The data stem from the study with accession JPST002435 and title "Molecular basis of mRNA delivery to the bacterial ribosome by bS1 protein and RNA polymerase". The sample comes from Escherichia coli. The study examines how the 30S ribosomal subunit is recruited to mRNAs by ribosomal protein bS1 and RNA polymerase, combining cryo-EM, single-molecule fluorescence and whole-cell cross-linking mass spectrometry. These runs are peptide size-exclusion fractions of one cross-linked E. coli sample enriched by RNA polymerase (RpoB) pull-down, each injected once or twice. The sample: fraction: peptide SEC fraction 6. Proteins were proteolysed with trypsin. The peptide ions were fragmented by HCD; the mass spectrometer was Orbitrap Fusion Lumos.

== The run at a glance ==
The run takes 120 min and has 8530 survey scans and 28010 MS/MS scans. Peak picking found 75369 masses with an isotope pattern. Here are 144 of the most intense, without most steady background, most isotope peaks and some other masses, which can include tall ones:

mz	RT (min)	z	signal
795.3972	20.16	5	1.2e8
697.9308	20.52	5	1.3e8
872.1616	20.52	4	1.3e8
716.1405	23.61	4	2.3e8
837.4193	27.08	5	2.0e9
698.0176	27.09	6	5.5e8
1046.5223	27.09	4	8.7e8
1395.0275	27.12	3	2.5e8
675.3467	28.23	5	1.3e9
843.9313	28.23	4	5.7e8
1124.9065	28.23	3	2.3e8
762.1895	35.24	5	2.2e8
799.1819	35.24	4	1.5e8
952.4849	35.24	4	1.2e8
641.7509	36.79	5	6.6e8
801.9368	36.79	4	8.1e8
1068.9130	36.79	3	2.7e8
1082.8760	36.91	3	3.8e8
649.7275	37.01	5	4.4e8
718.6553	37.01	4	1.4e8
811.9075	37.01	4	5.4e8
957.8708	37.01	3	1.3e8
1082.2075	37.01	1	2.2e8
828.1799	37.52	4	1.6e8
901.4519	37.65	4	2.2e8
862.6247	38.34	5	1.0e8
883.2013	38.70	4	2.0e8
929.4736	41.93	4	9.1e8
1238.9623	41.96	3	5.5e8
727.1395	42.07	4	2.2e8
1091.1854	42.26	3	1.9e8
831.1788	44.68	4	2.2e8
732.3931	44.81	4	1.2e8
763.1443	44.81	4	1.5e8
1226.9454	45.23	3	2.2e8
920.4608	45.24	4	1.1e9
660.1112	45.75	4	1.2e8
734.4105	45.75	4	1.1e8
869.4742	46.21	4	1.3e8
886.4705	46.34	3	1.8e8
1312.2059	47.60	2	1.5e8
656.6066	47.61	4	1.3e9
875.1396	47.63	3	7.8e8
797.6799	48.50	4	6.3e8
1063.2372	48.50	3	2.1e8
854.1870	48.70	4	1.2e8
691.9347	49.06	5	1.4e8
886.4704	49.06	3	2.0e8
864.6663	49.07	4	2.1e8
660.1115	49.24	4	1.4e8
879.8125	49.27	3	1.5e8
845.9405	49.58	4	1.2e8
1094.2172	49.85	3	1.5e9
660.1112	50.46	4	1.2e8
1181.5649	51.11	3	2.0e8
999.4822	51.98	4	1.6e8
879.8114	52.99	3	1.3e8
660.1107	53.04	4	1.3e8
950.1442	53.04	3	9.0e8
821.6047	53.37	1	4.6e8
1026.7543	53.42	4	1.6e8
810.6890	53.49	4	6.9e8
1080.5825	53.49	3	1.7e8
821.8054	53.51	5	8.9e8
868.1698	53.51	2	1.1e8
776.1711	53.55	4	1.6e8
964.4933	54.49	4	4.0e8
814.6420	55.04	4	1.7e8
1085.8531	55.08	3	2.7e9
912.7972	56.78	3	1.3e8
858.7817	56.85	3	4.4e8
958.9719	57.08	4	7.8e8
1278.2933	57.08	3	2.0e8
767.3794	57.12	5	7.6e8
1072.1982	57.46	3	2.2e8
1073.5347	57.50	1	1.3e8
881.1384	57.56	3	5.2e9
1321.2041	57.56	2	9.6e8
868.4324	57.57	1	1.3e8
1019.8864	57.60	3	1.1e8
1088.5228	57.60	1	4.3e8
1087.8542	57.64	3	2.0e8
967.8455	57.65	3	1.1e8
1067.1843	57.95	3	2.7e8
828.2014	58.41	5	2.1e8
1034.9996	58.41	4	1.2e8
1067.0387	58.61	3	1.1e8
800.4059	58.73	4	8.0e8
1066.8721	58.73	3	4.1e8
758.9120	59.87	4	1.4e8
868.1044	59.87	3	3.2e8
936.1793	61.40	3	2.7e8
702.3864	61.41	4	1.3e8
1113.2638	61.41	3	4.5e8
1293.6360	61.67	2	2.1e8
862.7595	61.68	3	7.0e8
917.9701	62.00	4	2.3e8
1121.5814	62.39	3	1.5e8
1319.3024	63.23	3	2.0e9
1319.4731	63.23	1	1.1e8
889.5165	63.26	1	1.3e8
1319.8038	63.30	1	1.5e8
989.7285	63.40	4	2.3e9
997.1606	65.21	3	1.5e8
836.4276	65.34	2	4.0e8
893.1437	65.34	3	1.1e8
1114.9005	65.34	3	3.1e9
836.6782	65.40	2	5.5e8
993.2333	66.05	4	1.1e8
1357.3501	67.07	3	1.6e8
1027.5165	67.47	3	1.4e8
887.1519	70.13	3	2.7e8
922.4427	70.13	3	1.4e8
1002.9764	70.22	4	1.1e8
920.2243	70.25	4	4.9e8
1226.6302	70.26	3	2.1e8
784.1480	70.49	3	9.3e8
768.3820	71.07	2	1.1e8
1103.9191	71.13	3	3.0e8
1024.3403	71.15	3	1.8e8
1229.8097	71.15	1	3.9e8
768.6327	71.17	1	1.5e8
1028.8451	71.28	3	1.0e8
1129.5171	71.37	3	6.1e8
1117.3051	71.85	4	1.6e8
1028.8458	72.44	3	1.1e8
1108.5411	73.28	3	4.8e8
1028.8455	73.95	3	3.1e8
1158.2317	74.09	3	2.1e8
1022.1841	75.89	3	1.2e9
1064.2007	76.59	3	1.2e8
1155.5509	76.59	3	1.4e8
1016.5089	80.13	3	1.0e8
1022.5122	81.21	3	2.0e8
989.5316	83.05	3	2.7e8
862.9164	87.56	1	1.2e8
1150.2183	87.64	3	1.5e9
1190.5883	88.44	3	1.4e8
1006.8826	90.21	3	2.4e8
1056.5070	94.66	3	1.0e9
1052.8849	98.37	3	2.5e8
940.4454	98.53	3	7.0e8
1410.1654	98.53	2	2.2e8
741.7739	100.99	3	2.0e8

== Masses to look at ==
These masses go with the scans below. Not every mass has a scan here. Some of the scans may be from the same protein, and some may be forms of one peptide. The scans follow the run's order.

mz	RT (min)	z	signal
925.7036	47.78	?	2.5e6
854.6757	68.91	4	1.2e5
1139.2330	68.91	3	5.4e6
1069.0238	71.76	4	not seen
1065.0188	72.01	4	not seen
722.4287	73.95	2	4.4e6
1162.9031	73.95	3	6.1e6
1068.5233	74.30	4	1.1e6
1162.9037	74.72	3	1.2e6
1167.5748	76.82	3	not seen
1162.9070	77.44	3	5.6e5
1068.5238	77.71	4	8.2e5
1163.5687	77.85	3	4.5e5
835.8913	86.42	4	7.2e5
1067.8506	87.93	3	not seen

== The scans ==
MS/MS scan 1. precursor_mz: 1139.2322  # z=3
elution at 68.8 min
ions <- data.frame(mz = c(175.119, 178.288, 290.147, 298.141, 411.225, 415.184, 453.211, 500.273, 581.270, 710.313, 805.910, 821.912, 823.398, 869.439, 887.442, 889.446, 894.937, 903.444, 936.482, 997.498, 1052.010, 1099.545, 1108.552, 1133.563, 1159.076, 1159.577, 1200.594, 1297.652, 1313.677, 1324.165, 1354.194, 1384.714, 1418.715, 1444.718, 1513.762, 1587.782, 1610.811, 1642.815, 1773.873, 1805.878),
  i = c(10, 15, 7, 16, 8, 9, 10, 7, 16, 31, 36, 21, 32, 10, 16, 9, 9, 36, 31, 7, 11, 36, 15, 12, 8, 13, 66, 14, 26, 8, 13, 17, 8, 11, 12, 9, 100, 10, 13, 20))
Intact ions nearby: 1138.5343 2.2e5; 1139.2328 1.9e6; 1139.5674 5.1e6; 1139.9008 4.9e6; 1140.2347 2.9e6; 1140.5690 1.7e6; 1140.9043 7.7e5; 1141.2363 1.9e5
Fragment assignments:
y1: 175.119
y2: 290.147
internal PEA: 298.141
internal PEAI: 411.225
internal IEDG: 415.184
y3: 453.211
y4: 581.270
y5: 710.313
y13^2: 805.910
y6: 823.398
y14^2: 887.442
y7: 936.482
y8: 1099.545
y9: 1200.594
y10: 1313.677
y11: 1384.714
b14: 1513.762
y13: 1610.811
y14: 1773.873
Shortlist: {"RIEDGINQVQCSVAEYPEAITYLLEQYDR": "90%"}

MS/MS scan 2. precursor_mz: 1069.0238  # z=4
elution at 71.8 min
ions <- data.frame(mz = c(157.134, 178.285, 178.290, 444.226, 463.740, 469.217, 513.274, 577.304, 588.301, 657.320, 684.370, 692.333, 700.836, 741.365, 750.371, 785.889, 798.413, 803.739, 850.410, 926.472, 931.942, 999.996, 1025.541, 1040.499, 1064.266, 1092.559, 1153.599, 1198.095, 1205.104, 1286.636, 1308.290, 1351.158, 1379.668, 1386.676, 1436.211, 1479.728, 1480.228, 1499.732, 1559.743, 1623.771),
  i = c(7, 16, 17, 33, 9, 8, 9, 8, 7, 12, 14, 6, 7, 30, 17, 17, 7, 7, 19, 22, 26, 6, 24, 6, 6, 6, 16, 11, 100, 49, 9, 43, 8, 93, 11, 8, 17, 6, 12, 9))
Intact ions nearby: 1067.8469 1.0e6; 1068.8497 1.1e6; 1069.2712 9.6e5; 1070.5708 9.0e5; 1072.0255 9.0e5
Fragment assignments: -
Shortlist: not identified

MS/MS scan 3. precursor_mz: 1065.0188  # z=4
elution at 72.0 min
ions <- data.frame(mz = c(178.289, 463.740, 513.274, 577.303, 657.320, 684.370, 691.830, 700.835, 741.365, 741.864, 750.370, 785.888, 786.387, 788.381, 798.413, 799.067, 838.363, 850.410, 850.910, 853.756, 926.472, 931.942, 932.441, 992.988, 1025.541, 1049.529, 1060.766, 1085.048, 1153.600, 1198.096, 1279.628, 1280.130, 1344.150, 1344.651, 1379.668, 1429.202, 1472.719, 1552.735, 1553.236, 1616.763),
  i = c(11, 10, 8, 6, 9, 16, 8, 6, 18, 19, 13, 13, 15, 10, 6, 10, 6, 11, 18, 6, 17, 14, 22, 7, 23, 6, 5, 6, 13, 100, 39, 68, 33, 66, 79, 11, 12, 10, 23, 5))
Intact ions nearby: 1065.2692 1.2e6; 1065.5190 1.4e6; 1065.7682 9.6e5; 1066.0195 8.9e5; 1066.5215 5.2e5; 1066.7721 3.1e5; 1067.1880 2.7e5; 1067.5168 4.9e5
Fragment assignments:
b8^2: 463.740
b9^2: 513.274
b10^2: 577.303
b11^2: 657.320
b6: 684.370
b12-H2O^2: 691.830
b12^2: 700.835
b13-H2O^2: 741.365
b13-H2O^2 iso1: 741.864
b13^2: 750.370
b14^2: 785.888
b14^2 iso1: 786.387
b7: 798.413
y20^3: 799.067
b15^2: 850.410
b15^2 iso1: 850.910
b8: 926.472
b16^2: 931.942
b16^2 iso1: 932.441
y16^2: 992.988
b9: 1025.541
y17^2: 1049.529
precursor-NH3^4: 1060.766
y18^2: 1085.048
b10: 1153.600
y20^2: 1198.096
y21^2: 1279.628
y21^2 iso1: 1280.130
y22^2: 1344.150
y22^2 iso1: 1344.651
y23^2: 1379.668
y24^2: 1429.202
y25^2: 1472.719
y26^2: 1552.735
y26^2 iso1: 1553.236
y27^2: 1616.763
Shortlist: {"RIEDGINQVQC(cam)SVAEYPEAITYLLEQYDRVEAEEAR": "90%"}

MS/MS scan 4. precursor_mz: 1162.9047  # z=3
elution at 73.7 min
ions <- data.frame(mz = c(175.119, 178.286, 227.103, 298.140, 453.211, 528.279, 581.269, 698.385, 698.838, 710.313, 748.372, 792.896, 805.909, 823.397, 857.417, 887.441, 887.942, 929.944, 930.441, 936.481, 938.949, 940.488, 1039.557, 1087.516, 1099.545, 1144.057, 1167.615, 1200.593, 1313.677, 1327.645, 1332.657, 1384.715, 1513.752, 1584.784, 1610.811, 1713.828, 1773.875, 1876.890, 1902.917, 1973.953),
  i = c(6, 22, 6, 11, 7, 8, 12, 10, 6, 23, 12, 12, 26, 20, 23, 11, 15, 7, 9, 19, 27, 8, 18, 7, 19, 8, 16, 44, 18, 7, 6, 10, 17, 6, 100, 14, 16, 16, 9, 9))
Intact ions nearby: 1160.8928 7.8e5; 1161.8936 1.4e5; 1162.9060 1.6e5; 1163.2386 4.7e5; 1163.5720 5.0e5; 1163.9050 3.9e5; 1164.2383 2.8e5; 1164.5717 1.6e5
Fragment assignments:
y1: 175.119
internal PE: 227.103
internal PEA: 298.140
y3: 453.211
b4: 528.279
y4: 581.269
b6: 698.385
b12-H2O^2: 698.838
y5: 710.313
b13-H2O^2: 748.372
b14^2: 792.896
y13^2: 805.909
y6: 823.397
b15^2: 857.417
y14^2: 887.441
y14^2 iso1: 887.942
b16-H2O^2: 929.944
b16-NH3^2: 930.441
y7: 936.481
b16^2: 938.949
b8: 940.488
b9: 1039.557
b19^2: 1087.516
y8: 1099.545
b20^2: 1144.057
b10: 1167.615
y9: 1200.593
y10: 1313.677
b11: 1327.645
b23^2: 1332.657
y11: 1384.715
b13: 1513.752
b14: 1584.784
y13: 1610.811
b15: 1713.828
y14: 1773.875
b16: 1876.890
y15: 1902.917
b17: 1973.953
Shortlist: {"RIE(me)DGINQVQC(cam)SVAEYPEAITYLLEQYDR": "45%", "R(me)IEDGINQVQC(cam)SVAEYPEAITYLLEQYDR": "25%", "RIED(me)GINQVQC(cam)SVAEYPEAITYLLEQYDR": "20%"}

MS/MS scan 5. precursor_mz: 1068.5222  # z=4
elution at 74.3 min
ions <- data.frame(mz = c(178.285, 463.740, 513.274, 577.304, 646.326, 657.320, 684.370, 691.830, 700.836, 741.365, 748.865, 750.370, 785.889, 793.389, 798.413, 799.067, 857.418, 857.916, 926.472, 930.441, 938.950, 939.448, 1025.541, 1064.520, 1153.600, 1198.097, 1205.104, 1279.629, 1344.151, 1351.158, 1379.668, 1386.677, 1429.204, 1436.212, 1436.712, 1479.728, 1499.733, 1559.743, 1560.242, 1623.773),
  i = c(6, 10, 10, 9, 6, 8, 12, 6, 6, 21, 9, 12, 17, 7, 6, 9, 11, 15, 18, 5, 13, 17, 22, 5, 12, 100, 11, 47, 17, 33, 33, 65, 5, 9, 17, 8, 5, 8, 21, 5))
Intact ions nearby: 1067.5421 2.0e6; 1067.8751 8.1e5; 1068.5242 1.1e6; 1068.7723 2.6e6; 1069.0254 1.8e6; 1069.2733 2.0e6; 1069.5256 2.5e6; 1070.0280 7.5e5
Fragment assignments:
b8^2: 463.740
b9^2: 513.274
b10^2: 577.304
b11^2: 657.320
b6: 684.370
b12-H2O^2: 691.830
b12^2: 700.836
b13-H2O^2: 741.365
b13^2: 750.370
b14^2: 785.889
b7: 798.413
y20^3: 799.067
b15^2: 857.418
b15^2 iso1: 857.916
b8: 926.472
b16-NH3^2: 930.441
b16^2: 938.950
b16^2 iso1: 939.448
b9: 1025.541
b10: 1153.600
y20^2: 1198.097
y21^2: 1279.629
y22^2: 1351.158
y23^2: 1386.677
y24^2: 1436.212
y24^2 iso1: 1436.712
y25^2: 1479.728
b13: 1499.733
y26^2: 1559.743
y26^2 iso1: 1560.242
y27^2: 1623.773
Shortlist: {"RIEDGINQVQC(cam)SVAE(me)YPEAITYLLEQYDRVEAEEAR": "40%"}

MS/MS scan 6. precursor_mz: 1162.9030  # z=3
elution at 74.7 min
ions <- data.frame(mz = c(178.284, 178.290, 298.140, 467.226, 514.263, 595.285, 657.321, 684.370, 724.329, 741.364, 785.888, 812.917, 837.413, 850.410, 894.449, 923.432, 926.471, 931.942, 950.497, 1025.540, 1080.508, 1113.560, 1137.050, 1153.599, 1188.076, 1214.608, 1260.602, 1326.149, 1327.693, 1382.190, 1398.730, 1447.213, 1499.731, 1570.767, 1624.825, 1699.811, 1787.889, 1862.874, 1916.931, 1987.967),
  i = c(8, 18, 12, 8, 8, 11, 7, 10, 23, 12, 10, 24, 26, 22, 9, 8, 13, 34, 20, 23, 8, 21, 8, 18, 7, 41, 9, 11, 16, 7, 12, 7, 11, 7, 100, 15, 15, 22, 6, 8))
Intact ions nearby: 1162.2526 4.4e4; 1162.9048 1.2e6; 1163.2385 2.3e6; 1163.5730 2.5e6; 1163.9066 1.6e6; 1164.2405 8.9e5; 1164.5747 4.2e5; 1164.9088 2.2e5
Relative to scan 3, this peptide measures about 770.36 Da lighter. The peaks in common include that scan's b6, b8, b9, b10, b11^2, b14^2, b15^2 and b16^2. Moved by the same mass, divided by the ion's charge: that scan's y20^2 to 812.917 (y13^2 here), y21^2 to 894.449 (y14^2 here).
Fragment assignments:
internal PEA: 298.140
y3: 467.226
b4: 514.263
y4: 595.285
b11^2: 657.321
b6: 684.370
y5: 724.329
b13-H2O^2: 741.364
b14^2: 785.888
y13^2: 812.917
y6: 837.413
b15^2: 850.410
y14^2: 894.449
b16-NH3^2: 923.432
b8: 926.471
b16^2: 931.942
y7: 950.497
b9: 1025.540
b19^2: 1080.508
y8: 1113.560
b20^2: 1137.050
b10: 1153.599
y9: 1214.608
b22-NH3^2: 1260.602
y10: 1327.693
b24^2: 1382.190
y11: 1398.730
b13: 1499.731
b14: 1570.767
y13: 1624.825
b15: 1699.811
y14: 1787.889
b16: 1862.874
y15: 1916.931
y16: 1987.967
Shortlist: {"RIEDGINQVQC(cam)SVAEYPEAITYLLEQYD(me)R": "80%", "RIEDGINQVQC(cam)SVAEYPEAITYLLEQYDR(me)": "10%"}

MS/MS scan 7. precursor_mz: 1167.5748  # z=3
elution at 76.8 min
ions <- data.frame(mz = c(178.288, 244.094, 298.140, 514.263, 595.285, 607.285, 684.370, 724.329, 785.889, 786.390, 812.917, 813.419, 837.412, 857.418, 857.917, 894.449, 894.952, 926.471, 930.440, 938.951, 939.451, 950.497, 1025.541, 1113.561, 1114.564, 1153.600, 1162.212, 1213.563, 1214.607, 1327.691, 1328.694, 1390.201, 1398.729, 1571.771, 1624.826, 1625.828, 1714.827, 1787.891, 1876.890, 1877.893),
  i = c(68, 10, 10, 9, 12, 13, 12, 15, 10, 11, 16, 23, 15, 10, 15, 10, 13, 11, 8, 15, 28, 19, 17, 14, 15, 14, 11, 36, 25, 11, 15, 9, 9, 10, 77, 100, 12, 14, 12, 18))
Relative to scan 3, this peptide measures about 756.34 Da lighter. Recurring here: that scan's b6, b8, b9, b10 and b14^2.
Fragment assignments:
internal PEA: 298.140
b4: 514.263
y4: 595.285
b6: 684.370
y5: 724.329
b14^2: 785.889
b14^2 iso1: 786.390
y13^2: 812.917
y13^2 iso1: 813.419
y6: 837.412
b15^2: 857.418
b15^2 iso1: 857.917
y14^2: 894.449
y14^2 iso1: 894.952
b8: 926.471
b16-NH3^2: 930.440
b16^2: 938.951
b16^2 iso1: 939.451
y7: 950.497
b9: 1025.541
y8: 1113.561
y8 iso1: 1114.564
b10: 1153.600
y9: 1214.607
y10: 1327.691
y10 iso1: 1328.694
y11: 1398.729
y13: 1624.826
y13 iso1: 1625.828
y14: 1787.891
b16: 1876.890
b16 iso1: 1877.893
Shortlist: {"RIEDGINQVQC(cam)SVAE(me)YPEAITYLLEQYD(me)R": "75%", "RIEDGINQVQC(cam)SVAE(me)YPEAITYLLEQYDR(me)": "10%"}

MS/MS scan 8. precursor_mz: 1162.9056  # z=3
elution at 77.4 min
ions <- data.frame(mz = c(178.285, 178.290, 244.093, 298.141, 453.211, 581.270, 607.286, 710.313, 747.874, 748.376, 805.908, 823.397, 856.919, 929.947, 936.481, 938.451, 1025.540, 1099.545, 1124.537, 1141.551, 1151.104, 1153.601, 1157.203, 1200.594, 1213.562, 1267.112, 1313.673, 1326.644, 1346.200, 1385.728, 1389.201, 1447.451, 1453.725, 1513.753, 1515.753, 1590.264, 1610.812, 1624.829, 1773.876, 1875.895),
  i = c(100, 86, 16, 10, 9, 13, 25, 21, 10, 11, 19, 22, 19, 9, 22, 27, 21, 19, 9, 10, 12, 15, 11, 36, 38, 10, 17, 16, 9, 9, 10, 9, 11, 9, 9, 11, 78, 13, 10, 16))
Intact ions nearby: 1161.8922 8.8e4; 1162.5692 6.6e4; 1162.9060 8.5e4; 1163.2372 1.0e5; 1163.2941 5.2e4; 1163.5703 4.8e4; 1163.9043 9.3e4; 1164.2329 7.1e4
Fragment assignments:
internal PEA: 298.141
y3: 453.211
y4: 581.270
y5: 710.313
b13-H2O^2: 748.376
y13^2: 805.908
y6: 823.397
b16-H2O^2: 929.947
y7: 936.481
b9: 1025.540
y8: 1099.545
b10: 1153.601
y9: 1200.594
b22-H2O^2: 1267.112
y10: 1313.673
b24^2: 1389.201
b25^2: 1453.725
b13: 1513.753
b27-H2O^2: 1590.264
y13: 1610.812
y14: 1773.876
Shortlist: {"RIEDGINQVQC(pam)SVAEYPEAITYLLEQYDR": "35%"}

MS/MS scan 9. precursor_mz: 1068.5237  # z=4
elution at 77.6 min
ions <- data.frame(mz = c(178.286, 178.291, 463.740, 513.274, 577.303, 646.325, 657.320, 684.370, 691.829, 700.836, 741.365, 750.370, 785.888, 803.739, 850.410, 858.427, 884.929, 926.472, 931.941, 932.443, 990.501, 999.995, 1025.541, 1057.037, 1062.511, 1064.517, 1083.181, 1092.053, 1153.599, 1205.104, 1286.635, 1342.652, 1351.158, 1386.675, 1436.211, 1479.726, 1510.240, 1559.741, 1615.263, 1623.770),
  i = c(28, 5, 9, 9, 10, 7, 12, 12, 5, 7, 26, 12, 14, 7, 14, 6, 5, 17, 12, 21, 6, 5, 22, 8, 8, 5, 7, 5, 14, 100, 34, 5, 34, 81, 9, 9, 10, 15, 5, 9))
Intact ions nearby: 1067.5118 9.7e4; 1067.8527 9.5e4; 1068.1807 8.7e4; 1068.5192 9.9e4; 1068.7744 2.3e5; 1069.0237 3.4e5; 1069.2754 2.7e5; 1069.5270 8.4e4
Fragment assignments:
b8^2: 463.740
b9^2: 513.274
b10^2: 577.303
b11^2: 657.320
b6: 684.370
b12-H2O^2: 691.829
b12^2: 700.836
b13-H2O^2: 741.365
b13^2: 750.370
b14^2: 785.888
y20^3: 803.739
b15^2: 850.410
b8: 926.472
b16^2: 931.941
b16^2 iso1: 932.443
y16^2: 999.995
b9: 1025.541
y18^2: 1092.053
b10: 1153.599
y20^2: 1205.104
y21^2: 1286.635
b34^3: 1342.652
y22^2: 1351.158
y23^2: 1386.675
y24^2: 1436.211
y25^2: 1479.726
y26^2: 1559.741
y27-NH3^2: 1615.263
y27^2: 1623.770
Shortlist: {"RIEDGINQVQC(cam)SVAEYPEAITYLLEQYDRVE(me)AEEAR": "5%", "RIEDGINQVQC(cam)SVAEYPEAITYLLEQYDRVEAE(me)EAR": "5%", "RIEDGINQVQC(cam)SVAEYPEAITYLLEQYDRVEAEE(me)AR": "5%", "RIEDGINQVQC(cam)SVAEYPEAITYLLE(me)QYDRVEAEEAR": "5%"}

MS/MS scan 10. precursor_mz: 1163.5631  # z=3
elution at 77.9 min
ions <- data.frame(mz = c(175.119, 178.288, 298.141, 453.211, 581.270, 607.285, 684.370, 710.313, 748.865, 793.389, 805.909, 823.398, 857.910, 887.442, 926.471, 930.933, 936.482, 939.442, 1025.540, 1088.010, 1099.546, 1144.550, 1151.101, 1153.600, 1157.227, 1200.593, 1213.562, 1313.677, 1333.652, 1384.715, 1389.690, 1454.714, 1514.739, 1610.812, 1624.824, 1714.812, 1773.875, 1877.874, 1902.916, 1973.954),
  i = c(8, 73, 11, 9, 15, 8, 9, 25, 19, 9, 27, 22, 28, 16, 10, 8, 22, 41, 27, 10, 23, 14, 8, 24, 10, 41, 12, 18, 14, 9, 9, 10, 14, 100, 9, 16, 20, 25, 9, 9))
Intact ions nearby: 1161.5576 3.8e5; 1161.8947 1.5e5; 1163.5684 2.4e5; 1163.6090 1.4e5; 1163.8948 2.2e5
Fragment assignments: -
Shortlist: none found

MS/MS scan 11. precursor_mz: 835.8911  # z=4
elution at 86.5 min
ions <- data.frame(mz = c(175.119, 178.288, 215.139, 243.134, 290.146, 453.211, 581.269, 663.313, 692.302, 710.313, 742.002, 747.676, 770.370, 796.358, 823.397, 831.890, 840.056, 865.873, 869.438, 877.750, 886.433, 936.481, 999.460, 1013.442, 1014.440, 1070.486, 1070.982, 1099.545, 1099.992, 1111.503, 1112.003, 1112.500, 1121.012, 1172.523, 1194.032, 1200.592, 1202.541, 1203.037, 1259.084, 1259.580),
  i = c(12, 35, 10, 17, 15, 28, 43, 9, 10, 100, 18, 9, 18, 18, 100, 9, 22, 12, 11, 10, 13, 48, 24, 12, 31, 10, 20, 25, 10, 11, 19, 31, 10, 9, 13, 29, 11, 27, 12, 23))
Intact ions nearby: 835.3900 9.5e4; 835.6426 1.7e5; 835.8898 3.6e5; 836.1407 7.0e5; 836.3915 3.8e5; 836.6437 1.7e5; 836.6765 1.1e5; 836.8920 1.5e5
Against scan 1, this peptide measures about 75.14 Da lighter. Recurring here: that scan's y2, y3, y4, y5, y6, y7, y8 and y9.
Fragment assignments:
y1: 175.119
a2: 215.139
b2: 243.134
y2: 290.146
y3: 453.211
y4: 581.269
y5-H2O: 692.302
y5: 710.313
b7: 770.370
y6: 823.397
b8: 869.438
y7: 936.481
y16^2: 999.460
y8: 1099.545
y19^2: 1172.523
y9: 1200.592
Shortlist: {"IEDGINQVQC(cam)SVAEYPEAITYLLEQYDR plus an aluminium ion in place of three protons (+23.958 Da), site not determined": "90%"}

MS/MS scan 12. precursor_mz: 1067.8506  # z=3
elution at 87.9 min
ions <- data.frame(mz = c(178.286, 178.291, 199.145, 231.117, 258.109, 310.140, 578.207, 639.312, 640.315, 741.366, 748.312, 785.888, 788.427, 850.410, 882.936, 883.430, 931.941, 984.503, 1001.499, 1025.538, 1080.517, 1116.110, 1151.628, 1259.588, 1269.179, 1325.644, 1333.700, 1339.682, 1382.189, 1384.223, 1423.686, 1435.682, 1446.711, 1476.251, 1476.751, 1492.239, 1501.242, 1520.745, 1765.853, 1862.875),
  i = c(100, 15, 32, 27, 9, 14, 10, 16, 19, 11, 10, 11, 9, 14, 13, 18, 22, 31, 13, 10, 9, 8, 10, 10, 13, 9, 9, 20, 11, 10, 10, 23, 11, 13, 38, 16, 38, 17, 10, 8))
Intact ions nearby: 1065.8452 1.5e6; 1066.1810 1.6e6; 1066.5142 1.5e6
Relative to scan 3, the neutral mass is about 1055.52 Da lighter. Recurring here: that scan's b9, b14^2, b15^2 and b16^2.
Fragment assignments:
y2: 310.140
b13-H2O^2: 741.366
b14^2: 785.888
b15^2: 850.410
b16^2: 931.941
b9: 1025.538
b19^2: 1080.517
b23^2: 1325.644
y11: 1339.682
b24^2: 1382.189
b25^2: 1446.711
b16: 1862.875
Shortlist: {"RIEDGINQVQC(cam)SVAEYPEAITYLLEQY": "90%"}

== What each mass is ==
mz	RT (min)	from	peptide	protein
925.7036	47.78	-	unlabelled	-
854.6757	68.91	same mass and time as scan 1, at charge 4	RIEDGINQVQCSVAEYPEAITYLLEQYDR	rpoD
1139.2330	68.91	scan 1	RIEDGINQVQCSVAEYPEAITYLLEQYDR	rpoD
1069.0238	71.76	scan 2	unlabelled	-
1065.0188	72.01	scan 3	RIEDGINQVQC(cam)SVAEYPEAITYLLEQYDRVEAEEAR	rpoD
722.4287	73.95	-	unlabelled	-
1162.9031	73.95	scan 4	RIE(me)DGINQVQC(cam)SVAEYPEAITYLLEQYDR (site uncertain)	rpoD
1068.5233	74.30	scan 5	RIEDGINQVQC(cam)SVAE(me)YPEAITYLLEQYDRVEAEEAR (only a guess)	rpoD, if the peptide is right
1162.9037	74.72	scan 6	RIEDGINQVQC(cam)SVAEYPEAITYLLEQYD(me)R (site uncertain)	rpoD
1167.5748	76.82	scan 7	RIEDGINQVQC(cam)SVAE(me)YPEAITYLLEQYD(me)R (site uncertain)	rpoD
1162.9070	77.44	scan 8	RIEDGINQVQC(pam)SVAEYPEAITYLLEQYDR (only a guess)	rpoD, if the peptide is right
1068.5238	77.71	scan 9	RIEDGINQVQC(cam)SVAEYPEAITYLLEQYDRVE(me)AEEAR (only a guess)	rpoD, if the peptide is right
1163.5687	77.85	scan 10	unlabelled	-
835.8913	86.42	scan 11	IEDGINQVQC(cam)SVAEYPEAITYLLEQYDR plus an aluminium ion in place of three protons (+23.958 Da), site not determined	rpoD
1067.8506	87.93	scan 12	RIEDGINQVQC(cam)SVAEYPEAITYLLEQY	rpoD

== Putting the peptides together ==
- Scans 1, 3, 4, 6, 7, 11 and 12: 4 peptides of RNA polymerase sigma factor RpoD (rpoD, P00579). These scans cover residues 122-157 of its 613 residues. Scans 5, 8 and 9 may belong here too.